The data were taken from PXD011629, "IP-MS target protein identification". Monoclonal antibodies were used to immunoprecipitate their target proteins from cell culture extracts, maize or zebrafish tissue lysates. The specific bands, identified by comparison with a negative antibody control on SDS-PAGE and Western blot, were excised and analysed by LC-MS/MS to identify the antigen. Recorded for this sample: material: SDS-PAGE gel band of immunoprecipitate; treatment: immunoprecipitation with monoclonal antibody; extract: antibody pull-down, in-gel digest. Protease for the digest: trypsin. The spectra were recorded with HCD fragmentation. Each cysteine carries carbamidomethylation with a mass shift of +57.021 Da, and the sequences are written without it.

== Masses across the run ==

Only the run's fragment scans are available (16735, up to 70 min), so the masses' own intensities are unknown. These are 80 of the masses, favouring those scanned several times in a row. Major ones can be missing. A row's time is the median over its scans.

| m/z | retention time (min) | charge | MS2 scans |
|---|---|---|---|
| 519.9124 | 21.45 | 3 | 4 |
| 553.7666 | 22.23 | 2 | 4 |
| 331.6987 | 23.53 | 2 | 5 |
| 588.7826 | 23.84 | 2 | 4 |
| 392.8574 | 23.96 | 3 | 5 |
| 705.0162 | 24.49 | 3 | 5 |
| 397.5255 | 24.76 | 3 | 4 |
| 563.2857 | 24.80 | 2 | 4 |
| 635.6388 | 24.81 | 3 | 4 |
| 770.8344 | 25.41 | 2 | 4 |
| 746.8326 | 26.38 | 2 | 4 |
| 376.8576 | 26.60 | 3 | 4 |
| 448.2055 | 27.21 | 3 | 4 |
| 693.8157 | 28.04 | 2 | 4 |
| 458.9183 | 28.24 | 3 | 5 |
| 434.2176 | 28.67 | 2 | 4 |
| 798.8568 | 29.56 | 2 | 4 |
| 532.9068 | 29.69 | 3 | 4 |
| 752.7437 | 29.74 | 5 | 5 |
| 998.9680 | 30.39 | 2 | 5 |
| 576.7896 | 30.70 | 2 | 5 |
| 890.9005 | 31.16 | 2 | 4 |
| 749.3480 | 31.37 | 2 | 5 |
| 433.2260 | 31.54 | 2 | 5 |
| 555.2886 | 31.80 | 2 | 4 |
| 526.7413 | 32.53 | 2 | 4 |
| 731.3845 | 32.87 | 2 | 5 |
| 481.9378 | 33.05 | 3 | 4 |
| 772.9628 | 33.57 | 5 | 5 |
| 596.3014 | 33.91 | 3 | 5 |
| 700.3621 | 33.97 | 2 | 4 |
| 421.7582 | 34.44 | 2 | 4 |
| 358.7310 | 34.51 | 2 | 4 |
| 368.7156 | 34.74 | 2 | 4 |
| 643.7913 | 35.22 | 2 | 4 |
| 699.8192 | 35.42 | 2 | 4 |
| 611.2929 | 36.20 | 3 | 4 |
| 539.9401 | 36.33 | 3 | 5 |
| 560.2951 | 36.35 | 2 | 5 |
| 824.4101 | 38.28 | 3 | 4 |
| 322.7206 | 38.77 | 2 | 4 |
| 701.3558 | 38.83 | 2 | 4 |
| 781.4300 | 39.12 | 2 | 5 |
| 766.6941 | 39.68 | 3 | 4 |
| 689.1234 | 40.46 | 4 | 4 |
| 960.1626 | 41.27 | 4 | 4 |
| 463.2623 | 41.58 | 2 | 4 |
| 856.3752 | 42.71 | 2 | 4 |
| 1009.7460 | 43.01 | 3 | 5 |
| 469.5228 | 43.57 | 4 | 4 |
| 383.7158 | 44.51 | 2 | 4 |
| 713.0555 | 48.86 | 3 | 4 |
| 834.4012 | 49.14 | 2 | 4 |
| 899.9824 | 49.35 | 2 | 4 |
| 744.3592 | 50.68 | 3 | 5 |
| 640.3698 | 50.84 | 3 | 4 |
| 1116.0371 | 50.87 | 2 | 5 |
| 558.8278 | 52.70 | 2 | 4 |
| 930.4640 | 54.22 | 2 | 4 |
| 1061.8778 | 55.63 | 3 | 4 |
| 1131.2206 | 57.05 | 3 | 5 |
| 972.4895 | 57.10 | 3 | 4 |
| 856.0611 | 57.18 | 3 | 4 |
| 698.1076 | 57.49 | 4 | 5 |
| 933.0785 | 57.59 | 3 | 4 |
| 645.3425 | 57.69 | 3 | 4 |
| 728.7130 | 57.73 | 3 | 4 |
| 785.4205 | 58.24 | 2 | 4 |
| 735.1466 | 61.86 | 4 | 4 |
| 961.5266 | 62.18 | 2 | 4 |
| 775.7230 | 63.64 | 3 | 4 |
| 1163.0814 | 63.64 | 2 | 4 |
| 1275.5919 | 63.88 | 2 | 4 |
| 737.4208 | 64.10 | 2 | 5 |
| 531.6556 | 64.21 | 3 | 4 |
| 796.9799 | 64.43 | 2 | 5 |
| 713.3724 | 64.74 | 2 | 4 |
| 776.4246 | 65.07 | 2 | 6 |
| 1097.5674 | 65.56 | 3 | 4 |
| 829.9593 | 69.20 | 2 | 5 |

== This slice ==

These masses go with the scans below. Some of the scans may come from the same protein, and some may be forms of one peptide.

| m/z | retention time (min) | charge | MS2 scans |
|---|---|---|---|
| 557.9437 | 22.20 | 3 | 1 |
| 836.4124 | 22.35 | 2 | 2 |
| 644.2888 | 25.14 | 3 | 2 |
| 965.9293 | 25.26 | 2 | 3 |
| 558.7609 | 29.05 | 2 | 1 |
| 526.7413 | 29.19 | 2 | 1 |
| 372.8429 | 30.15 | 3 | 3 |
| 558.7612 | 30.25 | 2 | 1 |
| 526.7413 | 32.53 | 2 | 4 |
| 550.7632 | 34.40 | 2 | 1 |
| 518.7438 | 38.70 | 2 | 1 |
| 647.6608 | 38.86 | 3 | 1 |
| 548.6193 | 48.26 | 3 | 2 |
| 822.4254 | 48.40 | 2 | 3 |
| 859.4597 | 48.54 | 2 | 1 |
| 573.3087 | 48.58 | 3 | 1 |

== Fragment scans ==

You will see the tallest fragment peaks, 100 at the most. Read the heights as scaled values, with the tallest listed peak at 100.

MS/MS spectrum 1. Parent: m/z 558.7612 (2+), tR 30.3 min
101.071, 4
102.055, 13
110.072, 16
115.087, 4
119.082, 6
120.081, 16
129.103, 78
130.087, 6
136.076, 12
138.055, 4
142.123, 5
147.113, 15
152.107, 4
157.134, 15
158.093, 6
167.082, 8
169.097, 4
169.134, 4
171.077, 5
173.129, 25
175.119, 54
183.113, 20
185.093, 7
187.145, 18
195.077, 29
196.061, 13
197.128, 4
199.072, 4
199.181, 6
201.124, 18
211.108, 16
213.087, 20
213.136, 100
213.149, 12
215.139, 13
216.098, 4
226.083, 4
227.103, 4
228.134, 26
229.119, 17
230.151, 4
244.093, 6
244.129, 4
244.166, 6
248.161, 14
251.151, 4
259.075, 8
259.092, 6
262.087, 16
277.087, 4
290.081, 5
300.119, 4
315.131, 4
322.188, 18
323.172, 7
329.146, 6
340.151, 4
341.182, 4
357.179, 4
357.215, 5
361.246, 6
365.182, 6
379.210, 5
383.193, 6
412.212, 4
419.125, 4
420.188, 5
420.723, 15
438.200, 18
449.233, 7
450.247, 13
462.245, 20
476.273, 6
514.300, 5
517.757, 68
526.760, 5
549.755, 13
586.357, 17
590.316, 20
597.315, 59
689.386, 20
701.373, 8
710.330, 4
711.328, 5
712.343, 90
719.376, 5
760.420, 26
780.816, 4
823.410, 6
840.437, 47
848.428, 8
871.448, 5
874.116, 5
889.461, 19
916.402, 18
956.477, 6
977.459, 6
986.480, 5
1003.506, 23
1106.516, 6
Best hit: EM[+15.9949]KDFQFR - near certain, 99%
From: Nuclear pore complex protein Nup214 (NUP214, P35658, Homo sapiens)
Fragment matches: 175.12 = y1 +R | 322.19 = y2 +F | 450.25 = y3 +Q | 597.32 = y4 +F | 712.34 = y5 +D | 840.44 = y6 +K | 420.72 = y6 2+ | 277.09 = b2 +EM[+15.9949] | 158.09 = y1-NH3 | 823.41 = y6-NH3 | 412.21 = y6-NH3 2+ | 213.09 = b2-CH4SO | 259.08 = b2-H2O | 341.18 = b3-CH4SO | 102.06 = a1 | 526.76 = precursor-CH4SO 2+ | 549.76 = precursor-H2O 2+ | 101.07 = Imm-Q | 120.08 = Imm-F
Another precursor seems to contribute: INEAVNDLTK, 2+, precursor 558.80. Ions: 147.11 = y1 | 228.13 = b2 | 248.16 = y2 | 357.18 = b3 | 361.25 = y3 | 476.27 = y4 | 590.32 = y5 | 689.39 = y6 | 760.42 = y7 | 889.46 = y8 | 1003.51 = y9

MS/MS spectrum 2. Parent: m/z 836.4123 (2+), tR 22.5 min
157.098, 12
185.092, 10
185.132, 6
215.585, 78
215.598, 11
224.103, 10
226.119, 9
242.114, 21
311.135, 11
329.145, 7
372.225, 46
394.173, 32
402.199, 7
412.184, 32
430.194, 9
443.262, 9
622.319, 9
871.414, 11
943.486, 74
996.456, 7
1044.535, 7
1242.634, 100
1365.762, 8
Best hit: SPGSTPTTPTSSQAPQK - near certain, 99%
From: Nuclear pore complex protein Nup214 (NUP214, P35658, Homo sapiens)
Fragment matches: 372.23 = y3 +PQK | 443.26 = y4 +A | 943.49 = y9 | 1044.54 = y10 +T | 1242.63 = y12 +PT | 185.09 = b2 +SP | 242.11 = b3 +G | 329.15 = b4 +S | 430.19 = b5 +T | 224.10 = b3-H2O | 311.14 = b4-H2O | 412.18 = b5-H2O | 996.46 = b11-H2O | 157.10 = a2 | 402.20 = a5 | 226.12 = PQ internal

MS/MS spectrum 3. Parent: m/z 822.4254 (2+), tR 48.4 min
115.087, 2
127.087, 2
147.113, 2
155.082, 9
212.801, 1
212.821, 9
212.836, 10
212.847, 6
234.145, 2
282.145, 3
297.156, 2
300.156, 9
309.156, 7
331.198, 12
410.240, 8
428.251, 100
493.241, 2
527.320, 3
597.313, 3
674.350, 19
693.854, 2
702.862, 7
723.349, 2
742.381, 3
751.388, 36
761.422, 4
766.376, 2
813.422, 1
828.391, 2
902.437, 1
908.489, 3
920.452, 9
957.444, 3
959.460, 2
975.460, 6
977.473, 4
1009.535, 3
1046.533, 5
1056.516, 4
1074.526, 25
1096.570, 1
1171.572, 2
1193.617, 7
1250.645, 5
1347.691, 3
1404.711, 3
Best hit: AAPGPGPSTFSFVPPSK - near certain, 99%
From: Nuclear pore complex protein Nup214 (NUP214, P35658, Homo sapiens)
Fragment matches: 147.11 = y1 +K | 234.15 = y2 +S | 331.20 = y3 +P | 428.25 = y4 +P | 527.32 = y5 +V | 761.42 = y7 +SF | 908.49 = y8 +F | 1009.54 = y9 +T | 1096.57 = y10 +S | 1193.62 = y11 +P | 597.31 = y11 2+ | 1250.65 = y12 +G | 1347.69 = y13 +P | 674.35 = y13 2+ | 1404.71 = y14 +G | 702.86 = y14 2+ | 751.39 = y15 2+ +P | 297.16 = b4 | 410.24 = y4-H2O | 693.85 = y14-H2O 2+ | 742.38 = y15-H2O 2+ | 115.09 = a2 | 813.42 = precursor-H2O 2+ | 127.09 = PG-CO internal | 155.08 = PG internal | 282.15 = PPS internal | 309.16 = PGPG internal | 493.24 = PGPGPS internal

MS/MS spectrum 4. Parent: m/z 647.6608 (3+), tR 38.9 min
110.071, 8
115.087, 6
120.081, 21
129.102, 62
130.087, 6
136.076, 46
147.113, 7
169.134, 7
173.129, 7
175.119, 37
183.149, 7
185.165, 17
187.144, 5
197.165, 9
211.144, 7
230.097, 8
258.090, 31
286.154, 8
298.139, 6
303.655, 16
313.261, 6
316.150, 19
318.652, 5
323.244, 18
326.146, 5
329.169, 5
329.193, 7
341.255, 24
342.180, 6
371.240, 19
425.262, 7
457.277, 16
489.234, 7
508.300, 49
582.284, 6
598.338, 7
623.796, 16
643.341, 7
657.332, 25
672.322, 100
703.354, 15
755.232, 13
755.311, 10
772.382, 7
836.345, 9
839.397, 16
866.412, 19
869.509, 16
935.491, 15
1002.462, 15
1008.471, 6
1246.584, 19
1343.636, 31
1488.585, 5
Best hit: KVIPCPPFYESDHPVR - near certain, 99%
From: Nuclear pore complex protein Nup214 (NUP214, P35658, Homo sapiens)
Fragment matches: 175.12 = y1 +R | 371.24 = y3 +PV | 508.30 = y4 +H | 839.40 = y7 +ESD | 1002.46 = y8 +Y | 1246.58 = y10 +PF | 623.80 = y10 2+ | 1343.64 = y11 +P | 672.32 = y11 2+ | 341.26 = b3 +KVI | 598.34 = b5 +PC | 303.66 = y5-NH3 2+ | 211.14 = b2-NH3 | 323.24 = b3-H2O | 313.26 = a3 | 230.10 = PC-CO internal | 258.09 = PC internal | 342.18 = PPF internal | 110.07 = Imm-H | 120.08 = Imm-F | 136.08 = Imm-Y
Another precursor seems to contribute: LSDLYYDIHR, 2+, precursor 647.83. Ions: 316.15 = b3 | 425.26 = y3 | 703.35 = y5 | 866.41 = y6

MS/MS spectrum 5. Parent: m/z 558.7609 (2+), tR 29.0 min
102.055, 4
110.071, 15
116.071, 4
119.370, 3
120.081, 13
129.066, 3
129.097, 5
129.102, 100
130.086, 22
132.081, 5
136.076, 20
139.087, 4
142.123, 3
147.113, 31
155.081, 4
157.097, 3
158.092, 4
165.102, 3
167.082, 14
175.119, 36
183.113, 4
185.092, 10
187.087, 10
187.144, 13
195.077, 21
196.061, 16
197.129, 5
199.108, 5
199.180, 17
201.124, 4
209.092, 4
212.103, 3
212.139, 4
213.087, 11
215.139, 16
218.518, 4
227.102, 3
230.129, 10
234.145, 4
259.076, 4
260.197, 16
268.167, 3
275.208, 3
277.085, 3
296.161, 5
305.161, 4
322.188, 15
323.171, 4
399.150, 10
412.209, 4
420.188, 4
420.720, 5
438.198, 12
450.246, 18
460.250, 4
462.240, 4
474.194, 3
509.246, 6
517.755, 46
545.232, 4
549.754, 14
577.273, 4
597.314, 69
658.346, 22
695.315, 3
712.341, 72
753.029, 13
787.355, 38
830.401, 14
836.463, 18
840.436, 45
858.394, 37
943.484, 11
Same precursor as scan 1. The peaks in common include scan 1's b2, y1, y2, y3, y4, y5, y6 and y6 2+.
Best hit: EM[+15.9949]KDFQFR - near certain, 99%
From: Nuclear pore complex protein Nup214 (NUP214, P35658, Homo sapiens)
Fragment matches: 175.12 = y1 +R | 322.19 = y2 +F | 450.25 = y3 +Q | 597.31 = y4 +F | 712.34 = y5 +D | 840.44 = y6 +K | 420.72 = y6 2+ | 277.09 = b2 +EM[+15.9949] | 158.09 = y1-NH3 | 305.16 = y2-NH3 | 695.32 = y5-NH3 | 412.21 = y6-NH3 2+ | 213.09 = b2-CH4SO | 259.08 = b2-H2O | 102.06 = a1 | 549.75 = precursor-H2O 2+ | 120.08 = Imm-F

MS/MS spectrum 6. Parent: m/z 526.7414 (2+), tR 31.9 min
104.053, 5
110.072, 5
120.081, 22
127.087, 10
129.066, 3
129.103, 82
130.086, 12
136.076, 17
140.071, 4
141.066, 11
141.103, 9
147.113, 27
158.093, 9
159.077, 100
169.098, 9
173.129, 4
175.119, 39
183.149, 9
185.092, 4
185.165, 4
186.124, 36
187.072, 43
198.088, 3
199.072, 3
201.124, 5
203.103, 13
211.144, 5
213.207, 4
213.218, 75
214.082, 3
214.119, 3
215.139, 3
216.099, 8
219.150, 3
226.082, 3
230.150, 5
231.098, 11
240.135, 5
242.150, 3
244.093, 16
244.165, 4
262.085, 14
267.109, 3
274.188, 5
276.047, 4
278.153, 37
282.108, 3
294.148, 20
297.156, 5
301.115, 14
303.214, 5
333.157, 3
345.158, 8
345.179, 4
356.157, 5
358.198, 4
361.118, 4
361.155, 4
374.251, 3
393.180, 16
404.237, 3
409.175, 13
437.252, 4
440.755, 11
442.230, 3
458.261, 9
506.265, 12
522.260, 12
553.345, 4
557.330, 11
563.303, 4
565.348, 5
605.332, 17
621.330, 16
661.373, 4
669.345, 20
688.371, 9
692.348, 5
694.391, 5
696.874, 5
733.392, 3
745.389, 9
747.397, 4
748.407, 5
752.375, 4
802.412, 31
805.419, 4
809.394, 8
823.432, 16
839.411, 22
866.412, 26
Best hit: DAGGM[+15.9949]VIDMK - toss-up, 50% / DAGGMVIDM[+15.9949]K - toss-up, 50%
These differ only in where the modification sits.
From: Nuclear pore complex protein Nup214 (NUP214, P35658, Homo sapiens)
Fragment matches, taking the likeliest candidate: 147.11 = y1 +K | 278.15 = y2 +M | 393.18 = y3 +D | 506.27 = y4 +I | 605.33 = y5 +V | 752.38 = y6 +M[+15.9949] | 809.39 = y7 +G | 866.41 = y8 +G | 187.07 = b2 +DA | 244.09 = b3 +G | 301.12 = b4 +G | 129.10 = y1-H2O | 130.09 = y1-NH3 | 688.37 = y6-CH4SO | 745.39 = y7-CH4SO | 802.41 = y8-CH4SO | 226.08 = b3-H2O | 159.08 = a2 | 216.10 = a3 | 262.09 = GGM[+15.9949] internal | 361.16 = GGM[+15.9949]V internal | 104.05 = Imm-M

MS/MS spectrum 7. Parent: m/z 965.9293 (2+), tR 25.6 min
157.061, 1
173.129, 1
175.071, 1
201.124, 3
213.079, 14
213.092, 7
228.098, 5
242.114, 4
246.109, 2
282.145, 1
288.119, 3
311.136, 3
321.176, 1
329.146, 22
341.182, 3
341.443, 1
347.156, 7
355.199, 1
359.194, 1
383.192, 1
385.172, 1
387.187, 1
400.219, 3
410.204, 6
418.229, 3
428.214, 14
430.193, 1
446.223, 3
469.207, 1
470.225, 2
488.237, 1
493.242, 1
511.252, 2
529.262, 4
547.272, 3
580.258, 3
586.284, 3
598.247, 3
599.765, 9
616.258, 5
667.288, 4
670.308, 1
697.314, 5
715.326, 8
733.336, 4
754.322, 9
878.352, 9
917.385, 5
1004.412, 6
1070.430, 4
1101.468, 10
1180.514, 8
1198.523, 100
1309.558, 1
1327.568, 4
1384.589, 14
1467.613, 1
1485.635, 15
Best hit: SSATVTGEPPSYSSGSDSSK - near certain, 99%
From: Nuclear pore complex protein Nup214 (NUP214, P35658, Homo sapiens)
Fragment matches: 321.18 = y3 +SSK | 580.26 = y6 +GSD | 667.29 = y7 +S | 754.32 = y8 +S | 917.39 = y9 +Y | 1004.41 = y10 +S | 1101.47 = y11 +P | 1198.52 = y12 +P | 599.77 = y12 2+ | 1327.57 = y13 +E | 1384.59 = y14 +G | 1485.64 = y15 +T | 175.07 = b2 +SS | 246.11 = b3 +A | 347.16 = b4 +T | 446.22 = b5 +V | 547.27 = b6 +T | 733.34 = b8 +GE | 1180.51 = y12-H2O | 1309.56 = y13-H2O | 1467.61 = y15-H2O | 157.06 = b2-H2O | 228.10 = b3-H2O | 329.15 = b4-H2O | 428.21 = b5-H2O | 529.26 = b6-H2O | 586.28 = b7-H2O | 715.33 = b8-H2O | 418.23 = a5 | 173.13 = TV-CO internal | 201.12 = TV internal | 282.15 = PPS internal | 288.12 = TGE internal | 359.19 = SATV internal | 385.17 = TGEP internal | 387.19 = VTGE internal

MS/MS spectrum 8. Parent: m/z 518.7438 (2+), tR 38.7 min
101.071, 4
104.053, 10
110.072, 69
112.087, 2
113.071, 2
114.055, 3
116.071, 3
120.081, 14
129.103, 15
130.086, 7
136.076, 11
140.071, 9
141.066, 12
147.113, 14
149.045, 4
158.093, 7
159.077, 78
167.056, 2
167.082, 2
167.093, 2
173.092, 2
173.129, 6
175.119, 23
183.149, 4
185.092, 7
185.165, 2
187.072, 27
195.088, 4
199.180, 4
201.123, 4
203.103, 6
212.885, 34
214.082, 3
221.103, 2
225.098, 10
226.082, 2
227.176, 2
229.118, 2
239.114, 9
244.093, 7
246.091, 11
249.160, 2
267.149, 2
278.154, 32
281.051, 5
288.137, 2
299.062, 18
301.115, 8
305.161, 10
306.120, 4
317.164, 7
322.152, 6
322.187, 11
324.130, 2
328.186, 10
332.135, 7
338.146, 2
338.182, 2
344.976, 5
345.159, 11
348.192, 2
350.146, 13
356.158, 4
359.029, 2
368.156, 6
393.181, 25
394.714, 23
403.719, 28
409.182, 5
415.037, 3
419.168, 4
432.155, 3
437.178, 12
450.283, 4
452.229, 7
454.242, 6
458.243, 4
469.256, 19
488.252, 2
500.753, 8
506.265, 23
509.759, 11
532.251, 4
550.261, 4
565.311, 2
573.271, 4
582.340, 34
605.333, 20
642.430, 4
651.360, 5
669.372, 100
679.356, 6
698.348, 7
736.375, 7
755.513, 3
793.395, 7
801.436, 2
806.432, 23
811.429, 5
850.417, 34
Best hit: DAGGMVIDMK - near certain, 99%
From: Nuclear pore complex protein Nup214 (NUP214, P35658, Homo sapiens)
Fragment matches: 147.11 = y1 +K | 278.15 = y2 +M | 393.18 = y3 +D | 506.27 = y4 +I | 605.33 = y5 +V | 736.38 = y6 +M | 793.40 = y7 +G | 850.42 = y8 +G | 187.07 = b2 +DA | 244.09 = b3 +G | 301.12 = b4 +G | 432.16 = b5 +M | 129.10 = y1-H2O | 130.09 = y1-NH3 | 488.25 = y4-H2O | 452.23 = y9-H2O 2+ | 226.08 = b3-H2O | 159.08 = a2 | 246.09 = GGM internal | 288.14 = GMV internal | 328.19 = VID internal | 345.16 = GGMV internal | 104.05 = Imm-M
Another precursor seems to contribute: ETHSLFFR, 2+, precursor 518.76. Ions: 175.12 = y1 | 322.19 = y2 | 368.16 = b3 | 469.26 = y3 | 582.34 = y4 | 669.37 = y5 | 806.43 = y6

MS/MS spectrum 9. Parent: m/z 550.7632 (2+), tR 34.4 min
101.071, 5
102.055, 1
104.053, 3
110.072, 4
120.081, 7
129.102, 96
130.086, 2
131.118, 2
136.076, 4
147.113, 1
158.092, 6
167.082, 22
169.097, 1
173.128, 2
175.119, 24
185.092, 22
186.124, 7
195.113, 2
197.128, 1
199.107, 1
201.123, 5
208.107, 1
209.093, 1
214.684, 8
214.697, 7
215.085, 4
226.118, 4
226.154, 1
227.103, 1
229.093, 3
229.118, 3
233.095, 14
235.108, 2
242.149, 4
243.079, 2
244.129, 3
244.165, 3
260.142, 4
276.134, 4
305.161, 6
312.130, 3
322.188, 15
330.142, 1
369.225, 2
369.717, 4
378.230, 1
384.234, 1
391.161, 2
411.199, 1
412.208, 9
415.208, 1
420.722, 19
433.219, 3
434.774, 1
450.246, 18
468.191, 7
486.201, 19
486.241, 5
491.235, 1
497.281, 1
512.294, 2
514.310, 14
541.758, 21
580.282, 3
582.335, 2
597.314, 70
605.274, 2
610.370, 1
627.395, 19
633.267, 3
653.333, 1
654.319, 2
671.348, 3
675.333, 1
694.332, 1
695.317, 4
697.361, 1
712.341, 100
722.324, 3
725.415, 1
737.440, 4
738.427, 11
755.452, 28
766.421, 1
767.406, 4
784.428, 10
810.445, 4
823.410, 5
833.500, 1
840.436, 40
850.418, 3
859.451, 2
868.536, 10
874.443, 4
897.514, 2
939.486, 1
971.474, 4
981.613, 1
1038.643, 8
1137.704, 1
Relative to scan 5, the neutral mass is about 16.00 Da lighter. The peaks in common include scan 5's y1, y2, y3, y4, y5, y6 and y6 2+.
Best hit: EMKDFQFR - near certain, 99%
From: Nuclear pore complex protein Nup214 (NUP214, P35658, Homo sapiens)
Fragment matches: 175.12 = y1 +R | 322.19 = y2 +F | 450.25 = y3 +Q | 597.31 = y4 +F | 712.34 = y5 +D | 840.44 = y6 +K | 420.72 = y6 2+ | 971.47 = y7 +M | 486.24 = y7 2+ | 158.09 = y1-NH3 | 305.16 = y2-NH3 | 433.22 = y3-NH3 | 580.28 = y4-NH3 | 694.33 = y5-H2O | 695.32 = y5-NH3 | 823.41 = y6-NH3 | 412.21 = y6-NH3 2+ | 243.08 = b2-H2O | 486.20 = b4-H2O | 633.27 = b5-H2O | 102.06 = a1 | 233.10 = a2 | 541.76 = precursor-H2O 2+ | 244.13 = KD internal | 260.14 = MK internal | 276.13 = FQ internal | 391.16 = DFQ internal | 101.07 = Imm-Q | 104.05 = Imm-M | 120.08 = Imm-F
Another precursor seems to contribute: GKNNTVGLIQLNRPK, 3+, precursor 551.33. Ions: 147.11 = y1 | 186.12 = b2 | 244.17 = y2 | 514.31 = y4 | 627.40 = y5 | 671.35 = b7 | 755.45 = y6 | 784.43 = b8 | 868.54 = y7 | 897.51 = b9 | 981.61 = y8 | 1038.64 = y9 | 1137.70 = y10

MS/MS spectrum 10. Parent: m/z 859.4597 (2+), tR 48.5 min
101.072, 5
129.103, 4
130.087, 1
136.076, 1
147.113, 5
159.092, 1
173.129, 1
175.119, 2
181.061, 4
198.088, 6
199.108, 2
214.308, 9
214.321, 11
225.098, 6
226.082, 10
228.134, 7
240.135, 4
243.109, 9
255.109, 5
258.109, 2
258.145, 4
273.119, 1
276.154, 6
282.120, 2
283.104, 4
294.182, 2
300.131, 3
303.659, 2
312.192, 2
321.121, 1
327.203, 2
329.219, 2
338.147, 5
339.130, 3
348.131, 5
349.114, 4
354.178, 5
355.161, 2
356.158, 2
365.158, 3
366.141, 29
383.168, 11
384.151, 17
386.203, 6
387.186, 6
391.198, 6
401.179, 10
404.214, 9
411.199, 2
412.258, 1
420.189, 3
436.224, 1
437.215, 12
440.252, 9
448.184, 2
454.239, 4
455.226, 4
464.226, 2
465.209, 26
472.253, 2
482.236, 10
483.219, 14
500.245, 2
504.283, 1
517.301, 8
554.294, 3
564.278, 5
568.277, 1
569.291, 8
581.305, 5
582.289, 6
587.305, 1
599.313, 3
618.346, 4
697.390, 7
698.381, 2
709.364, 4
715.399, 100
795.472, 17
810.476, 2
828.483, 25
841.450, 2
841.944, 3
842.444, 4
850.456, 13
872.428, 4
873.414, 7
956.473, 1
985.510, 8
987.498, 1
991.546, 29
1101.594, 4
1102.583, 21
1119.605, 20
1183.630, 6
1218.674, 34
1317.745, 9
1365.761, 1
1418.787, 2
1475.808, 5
Best hit: QNGTVVQYLPTLQEK - near certain, 99%
From: Nuclear pore complex protein Nup214 (NUP214, P35658, Homo sapiens)
Fragment matches: 147.11 = y1 +K | 276.15 = y2 +E | 404.21 = y3 +Q | 517.30 = y4 +L | 618.35 = y5 +T | 715.40 = y6 +P | 828.48 = y7 +L | 991.55 = y8 +Y | 1119.61 = y9 +Q | 1218.67 = y10 +V | 1317.75 = y11 +V | 1418.79 = y12 +T | 1475.81 = y13 +G | 243.11 = b2 +QN | 300.13 = b3 +G | 401.18 = b4 +T | 500.25 = b5 +V | 599.31 = b6 +V | 129.10 = y1-H2O | 130.09 = y1-NH3 | 258.15 = y2-H2O | 386.20 = y3-H2O | 387.19 = y3-NH3 | 697.39 = y6-H2O | 698.38 = y6-NH3 | 810.48 = y7-H2O | 1101.59 = y9-H2O | 1102.58 = y9-NH3 | 225.10 = b2-H2O | 226.08 = b2-NH3 | 282.12 = b3-H2O | 283.10 = b3-NH3 | 383.17 = b4-H2O | 384.15 = b4-NH3 | 482.24 = b5-H2O | 483.22 = b5-NH3 | 581.31 = b6-H2O | 582.29 = b6-NH3 | 709.36 = b7-H2O | 872.43 = b8-H2O | 873.41 = b8-NH3 | 985.51 = b9-H2O | 101.07 = a1 | 472.25 = a5 | 850.46 = precursor-H2O 2+ | 199.11 = PT internal | 228.13 = VQ internal | 255.11 = NGT-H2O internal | 258.11 = QE internal | 273.12 = NGT internal | 294.18 = LPT-H2O internal | 312.19 = LPT internal | 327.20 = VVQ internal | 391.20 = VQY internal | 440.25 = PTLQ internal | 504.28 = VQYL internal | 569.29 = PTLQE internal | 136.08 = Imm-Y

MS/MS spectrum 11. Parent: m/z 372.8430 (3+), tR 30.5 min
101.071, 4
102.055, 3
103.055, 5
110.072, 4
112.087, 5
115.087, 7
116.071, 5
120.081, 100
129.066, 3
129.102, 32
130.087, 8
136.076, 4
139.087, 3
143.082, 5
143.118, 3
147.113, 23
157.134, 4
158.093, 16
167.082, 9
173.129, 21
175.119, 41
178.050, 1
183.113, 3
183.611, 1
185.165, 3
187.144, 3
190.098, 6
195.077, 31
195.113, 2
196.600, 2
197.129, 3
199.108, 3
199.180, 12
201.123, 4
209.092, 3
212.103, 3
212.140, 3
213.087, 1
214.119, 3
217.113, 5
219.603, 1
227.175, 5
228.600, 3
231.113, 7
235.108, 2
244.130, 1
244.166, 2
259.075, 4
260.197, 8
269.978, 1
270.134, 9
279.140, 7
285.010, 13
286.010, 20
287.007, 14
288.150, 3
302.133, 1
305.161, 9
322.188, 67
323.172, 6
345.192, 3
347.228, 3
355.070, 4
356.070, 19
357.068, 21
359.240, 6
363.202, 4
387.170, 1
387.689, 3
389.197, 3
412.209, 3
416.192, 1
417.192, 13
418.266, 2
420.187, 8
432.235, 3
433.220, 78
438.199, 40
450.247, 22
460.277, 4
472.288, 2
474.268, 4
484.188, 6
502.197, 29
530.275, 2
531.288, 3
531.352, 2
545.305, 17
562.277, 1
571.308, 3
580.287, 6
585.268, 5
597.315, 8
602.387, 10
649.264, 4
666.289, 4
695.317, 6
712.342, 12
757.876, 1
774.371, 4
The same neutral mass as scan 5, at another charge. Shared peaks include scan 5's y1, y2, y3, y4 and y5.
Best hit: EM[+15.9949]KDFQFR - near certain, 99%
From: Nuclear pore complex protein Nup214 (NUP214, P35658, Homo sapiens)
Fragment matches: 175.12 = y1 +R | 322.19 = y2 +F | 450.25 = y3 +Q | 597.32 = y4 +F | 712.34 = y5 +D | 158.09 = y1-NH3 | 305.16 = y2-NH3 | 432.24 = y3-H2O | 433.22 = y3-NH3 | 217.11 = y3-NH3 2+ | 580.29 = y4-NH3 | 695.32 = y5-NH3 | 412.21 = y6-NH3 2+ | 213.09 = b2-CH4SO | 259.08 = b2-H2O | 387.17 = b3-H2O | 502.20 = b4-H2O | 649.26 = b5-H2O | 102.06 = a1 | 244.13 = KD internal | 101.07 = Imm-Q | 112.09 = Imm-R-NH3 | 120.08 = Imm-F

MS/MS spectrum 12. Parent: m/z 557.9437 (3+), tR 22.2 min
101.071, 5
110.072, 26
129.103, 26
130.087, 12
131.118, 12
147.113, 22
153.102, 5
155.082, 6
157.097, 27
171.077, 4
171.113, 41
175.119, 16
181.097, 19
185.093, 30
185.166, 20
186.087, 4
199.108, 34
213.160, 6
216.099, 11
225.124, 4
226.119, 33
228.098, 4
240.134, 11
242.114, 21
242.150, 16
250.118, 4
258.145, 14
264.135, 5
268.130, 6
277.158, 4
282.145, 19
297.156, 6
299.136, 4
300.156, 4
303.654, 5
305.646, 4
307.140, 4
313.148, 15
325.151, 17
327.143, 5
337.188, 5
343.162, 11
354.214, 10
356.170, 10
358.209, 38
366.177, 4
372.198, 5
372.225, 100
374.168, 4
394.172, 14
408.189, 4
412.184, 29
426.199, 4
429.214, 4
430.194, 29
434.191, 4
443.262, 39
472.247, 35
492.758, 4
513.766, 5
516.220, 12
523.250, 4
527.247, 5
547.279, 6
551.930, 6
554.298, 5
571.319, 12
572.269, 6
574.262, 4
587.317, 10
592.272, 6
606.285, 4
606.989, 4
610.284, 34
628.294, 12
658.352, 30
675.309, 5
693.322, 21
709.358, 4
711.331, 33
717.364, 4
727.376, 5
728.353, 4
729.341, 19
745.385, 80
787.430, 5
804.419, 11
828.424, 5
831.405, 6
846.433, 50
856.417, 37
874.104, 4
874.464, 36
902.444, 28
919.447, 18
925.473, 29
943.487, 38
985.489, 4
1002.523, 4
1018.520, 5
The same neutral mass as scan 2, at another charge and at about the same time. Recurring here: scan 2's b2, b3, b5, y3, y4 and y9.
Best hit: SPGSTPTTPTSSQAPQK - very likely, 95%
From: Nuclear pore complex protein Nup214 (NUP214, P35658, Homo sapiens)
Fragment matches: 147.11 = y1 +K | 372.23 = y3 +PQ | 443.26 = y4 +A | 571.32 = y5 +Q | 658.35 = y6 +S | 745.39 = y7 +S | 846.43 = y8 +T | 943.49 = y9 +P | 472.25 = y9 2+ | 185.09 = b2 +SP | 242.11 = b3 +G | 430.19 = b5 +ST | 527.25 = b6 +P | 628.29 = b7 +T | 729.34 = b8 +T | 129.10 = y1-H2O | 130.09 = y1-NH3 | 258.15 = y2-NH3 | 354.21 = y3-H2O | 554.30 = y5-NH3 | 727.38 = y7-H2O | 728.35 = y7-NH3 | 828.42 = y8-H2O | 925.47 = y9-H2O | 513.77 = y10-H2O 2+ | 412.18 = b5-H2O | 610.28 = b7-H2O | 711.33 = b8-H2O | 157.10 = a2 | 155.08 = PG internal | 171.11 = TP-CO internal | 181.10 = TP-H2O internal | 199.11 = TP internal | 216.10 = SQ internal | 226.12 = PQ internal | 282.15 = TPT-H2O internal | 297.16 = QAP internal | 300.16 = TPT internal | 343.16 = PGST internal | 374.17 = SSQA internal | 572.27 = PTSSQA internal | 101.07 = Imm-Q

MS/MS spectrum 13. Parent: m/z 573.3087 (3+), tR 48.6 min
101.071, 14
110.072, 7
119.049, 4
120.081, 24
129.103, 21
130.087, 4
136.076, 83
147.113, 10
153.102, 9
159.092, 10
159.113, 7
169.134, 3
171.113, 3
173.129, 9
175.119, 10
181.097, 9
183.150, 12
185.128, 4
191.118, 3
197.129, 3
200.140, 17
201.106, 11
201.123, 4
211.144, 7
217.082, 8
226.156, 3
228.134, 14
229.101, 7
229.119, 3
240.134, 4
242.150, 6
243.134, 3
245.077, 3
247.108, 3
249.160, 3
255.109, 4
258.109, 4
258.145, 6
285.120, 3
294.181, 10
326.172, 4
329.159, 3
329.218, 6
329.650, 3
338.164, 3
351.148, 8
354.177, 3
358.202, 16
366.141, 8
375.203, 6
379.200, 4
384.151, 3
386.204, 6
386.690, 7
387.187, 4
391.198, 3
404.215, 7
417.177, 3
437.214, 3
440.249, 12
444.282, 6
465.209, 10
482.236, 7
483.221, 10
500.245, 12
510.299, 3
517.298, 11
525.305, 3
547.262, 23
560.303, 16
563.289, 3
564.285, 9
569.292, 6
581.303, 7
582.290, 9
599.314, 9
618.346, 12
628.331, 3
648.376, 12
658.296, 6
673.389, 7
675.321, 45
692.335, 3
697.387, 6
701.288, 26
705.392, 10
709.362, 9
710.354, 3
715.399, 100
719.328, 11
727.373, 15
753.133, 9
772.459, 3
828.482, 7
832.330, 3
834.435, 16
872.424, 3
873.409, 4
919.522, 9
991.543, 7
Same neutral mass as scan 10, at another charge and at about the same time. Shared peaks include scan 10's b6, y1, y3, y4, y5, y6, y7 and y8.
Best hit: QNGTVVQYLPTLQEK - near certain, 99%
From: Nuclear pore complex protein Nup214 (NUP214, P35658, Homo sapiens)
Fragment matches: 147.11 = y1 +K | 404.22 = y3 +QE | 517.30 = y4 +L | 618.35 = y5 +T | 715.40 = y6 +P | 358.20 = y6 2+ | 828.48 = y7 +L | 991.54 = y8 +Y | 560.30 = y9 2+ +Q | 500.25 = b5 | 599.31 = b6 +V | 727.37 = b7 +Q | 129.10 = y1-H2O | 130.09 = y1-NH3 | 258.15 = y2-H2O | 386.20 = y3-H2O | 387.19 = y3-NH3 | 697.39 = y6-H2O | 384.15 = b4-NH3 | 482.24 = b5-H2O | 483.22 = b5-NH3 | 581.30 = b6-H2O | 582.29 = b6-NH3 | 709.36 = b7-H2O | 872.42 = b8-H2O | 873.41 = b8-NH3 | 101.07 = a1 | 173.13 = TV-CO internal | 183.15 = LP-CO internal | 200.14 = VQ-CO internal | 201.12 = TV internal | 211.14 = LP internal | 228.13 = VQ internal | 242.15 = LQ internal | 258.11 = QE internal | 391.20 = VQY internal | 440.25 = PTLQ internal | 569.29 = PTLQE internal | 136.08 = Imm-Y
Another precursor seems to contribute: QRFDQPLEASTWLK, 3+, precursor 573.63. Ions: 547.26 = b4 | 675.32 = b5 | 705.39 = y6 | 834.44 = y7

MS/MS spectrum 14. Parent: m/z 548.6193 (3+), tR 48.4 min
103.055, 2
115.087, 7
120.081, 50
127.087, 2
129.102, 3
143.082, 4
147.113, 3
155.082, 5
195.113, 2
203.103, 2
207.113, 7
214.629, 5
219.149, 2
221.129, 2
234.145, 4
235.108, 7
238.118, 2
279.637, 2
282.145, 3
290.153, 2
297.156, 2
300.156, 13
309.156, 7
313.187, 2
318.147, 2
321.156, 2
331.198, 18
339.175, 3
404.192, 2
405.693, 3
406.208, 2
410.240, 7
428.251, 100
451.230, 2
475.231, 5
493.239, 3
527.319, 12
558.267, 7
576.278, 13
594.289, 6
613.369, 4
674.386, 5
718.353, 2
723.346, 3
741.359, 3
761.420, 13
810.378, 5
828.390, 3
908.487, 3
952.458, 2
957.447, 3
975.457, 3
Same neutral mass as scan 3, in a different charge state and at about the same time. Shared peaks include that scan's b4, y1, y2, y3, y4, y5, y7 and y8.
Best hit: AAPGPGPSTFSFVPPSK - near certain, 99%
From: Nuclear pore complex protein Nup214 (NUP214, P35658, Homo sapiens)
Fragment matches: 147.11 = y1 +K | 234.15 = y2 +S | 331.20 = y3 +P | 428.25 = y4 +P | 214.63 = y4 2+ | 527.32 = y5 +V | 674.39 = y6 +F | 761.42 = y7 +S | 908.49 = y8 +F | 143.08 = b2 +AA | 297.16 = b4 +PG | 451.23 = b6 +PG | 129.10 = y1-H2O | 313.19 = y3-H2O | 410.24 = y4-H2O | 718.35 = b9-H2O | 952.46 = b11-H2O | 115.09 = a2 | 127.09 = PG-CO internal | 155.08 = PG internal | 195.11 = PP internal | 207.11 = FS-CO internal | 235.11 = FS internal | 282.15 = PPS internal | 309.16 = PGPG internal | 406.21 = PGPGP internal | 493.24 = PGPGPS internal | 120.08 = Imm-F

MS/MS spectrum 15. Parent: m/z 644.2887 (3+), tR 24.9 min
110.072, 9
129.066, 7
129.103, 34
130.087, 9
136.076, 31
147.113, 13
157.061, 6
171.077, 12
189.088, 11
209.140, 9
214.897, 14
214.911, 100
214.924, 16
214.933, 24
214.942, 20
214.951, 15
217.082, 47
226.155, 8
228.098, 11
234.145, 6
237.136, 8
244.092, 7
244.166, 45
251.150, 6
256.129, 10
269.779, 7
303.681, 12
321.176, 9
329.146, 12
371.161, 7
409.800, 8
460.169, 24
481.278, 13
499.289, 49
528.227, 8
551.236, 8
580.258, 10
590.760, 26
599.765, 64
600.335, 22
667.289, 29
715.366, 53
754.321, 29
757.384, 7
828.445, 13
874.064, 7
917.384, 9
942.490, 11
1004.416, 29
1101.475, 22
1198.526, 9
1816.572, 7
The same neutral mass as scan 7, in a different charge state. The peaks in common include that scan's y6, y7, y8, y9, y10, y11, y12 and y12 2+.
Best hit: SSATVTGEPPSYSSGSDSSK - near certain, 99%
From: Nuclear pore complex protein Nup214 (NUP214, P35658, Homo sapiens)
Fragment matches: 147.11 = y1 +K | 234.15 = y2 +S | 321.18 = y3 +S | 580.26 = y6 +GSD | 667.29 = y7 +S | 754.32 = y8 +S | 917.38 = y9 +Y | 1004.42 = y10 +S | 1101.48 = y11 +P | 551.24 = y11 2+ | 1198.53 = y12 +P | 599.77 = y12 2+ | 129.10 = y1-H2O | 130.09 = y1-NH3 | 590.76 = y12-H2O 2+ | 157.06 = b2-H2O | 228.10 = b3-H2O | 329.15 = b4-H2O | 136.08 = Imm-Y

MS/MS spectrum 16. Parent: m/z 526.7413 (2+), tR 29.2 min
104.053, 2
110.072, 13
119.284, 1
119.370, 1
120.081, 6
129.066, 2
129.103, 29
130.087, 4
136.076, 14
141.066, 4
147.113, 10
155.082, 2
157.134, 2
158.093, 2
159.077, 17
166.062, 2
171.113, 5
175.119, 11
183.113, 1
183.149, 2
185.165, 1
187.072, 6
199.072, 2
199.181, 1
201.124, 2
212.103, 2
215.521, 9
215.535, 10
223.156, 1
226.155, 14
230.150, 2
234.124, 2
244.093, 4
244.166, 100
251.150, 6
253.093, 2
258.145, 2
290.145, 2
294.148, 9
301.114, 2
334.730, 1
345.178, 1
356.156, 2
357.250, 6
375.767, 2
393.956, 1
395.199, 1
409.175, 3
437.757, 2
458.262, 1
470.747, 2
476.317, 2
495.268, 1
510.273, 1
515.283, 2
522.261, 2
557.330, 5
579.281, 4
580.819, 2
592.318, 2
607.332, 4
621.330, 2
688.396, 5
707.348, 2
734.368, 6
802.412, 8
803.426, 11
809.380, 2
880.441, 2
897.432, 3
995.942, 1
Relative to scan 8, the neutral mass is about 16.00 Da heavier. The peaks in common include scan 8's b2, b3, b4 and y1. Moved by the same mass: that scan's y2 to 294.15, y3 to 409.18, y4 to 522.26, y5 to 621.33.
Best hit: DAGGMVIDM[+15.9949]K - near certain, 99%
From: Nuclear pore complex protein Nup214 (NUP214, P35658, Homo sapiens)
Fragment matches: 147.11 = y1 +K | 294.15 = y2 +M[+15.9949] | 409.18 = y3 +D | 522.26 = y4 +I | 621.33 = y5 +V | 187.07 = b2 +DA | 244.09 = b3 +G | 301.11 = b4 +G | 129.10 = y1-H2O | 130.09 = y1-NH3 | 230.15 = y2-CH4SO | 345.18 = y3-CH4SO | 458.26 = y4-CH4SO | 557.33 = y5-CH4SO | 802.41 = y8-CH4SO | 159.08 = a2 | 104.05 = Imm-M

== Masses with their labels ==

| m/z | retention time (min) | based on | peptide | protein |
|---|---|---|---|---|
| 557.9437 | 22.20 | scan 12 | SPGSTPTTPTSSQAPQK | NUP214 |
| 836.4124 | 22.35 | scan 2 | SPGSTPTTPTSSQAPQK | NUP214 |
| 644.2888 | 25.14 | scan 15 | SSATVTGEPPSYSSGSDSSK | NUP214 |
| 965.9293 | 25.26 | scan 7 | SSATVTGEPPSYSSGSDSSK | NUP214 |
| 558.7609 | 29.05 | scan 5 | EM[+15.9949]KDFQFR | NUP214 |
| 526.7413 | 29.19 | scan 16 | DAGGMVIDM[+15.9949]K | NUP214 |
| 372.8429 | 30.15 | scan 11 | EM[+15.9949]KDFQFR | NUP214 |
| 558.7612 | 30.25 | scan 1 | EM[+15.9949]KDFQFR | NUP214 |
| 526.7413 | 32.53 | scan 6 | DAGGM[+15.9949]VIDMK (site uncertain) | NUP214 |
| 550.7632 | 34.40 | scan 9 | EMKDFQFR | NUP214 |
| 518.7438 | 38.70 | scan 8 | DAGGMVIDMK | NUP214 |
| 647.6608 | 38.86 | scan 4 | KVIPCPPFYESDHPVR | NUP214 |
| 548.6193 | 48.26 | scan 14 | AAPGPGPSTFSFVPPSK | NUP214 |
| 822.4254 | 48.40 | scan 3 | AAPGPGPSTFSFVPPSK | NUP214 |
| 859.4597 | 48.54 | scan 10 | QNGTVVQYLPTLQEK | NUP214 |
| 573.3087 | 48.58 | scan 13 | QNGTVVQYLPTLQEK | NUP214 |

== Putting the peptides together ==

- Scans 1, 2, 3, 4, 5, 6, 7, 8, 9, 10, 11, 12, 13, 14, 15 and 16: 7 peptides of Nuclear pore complex protein Nup214 (NUP214, P35658, Homo sapiens). These scans cover residues 13-20, 147-156, 212-242, 430-446 and 491-527 of its 2090 residues.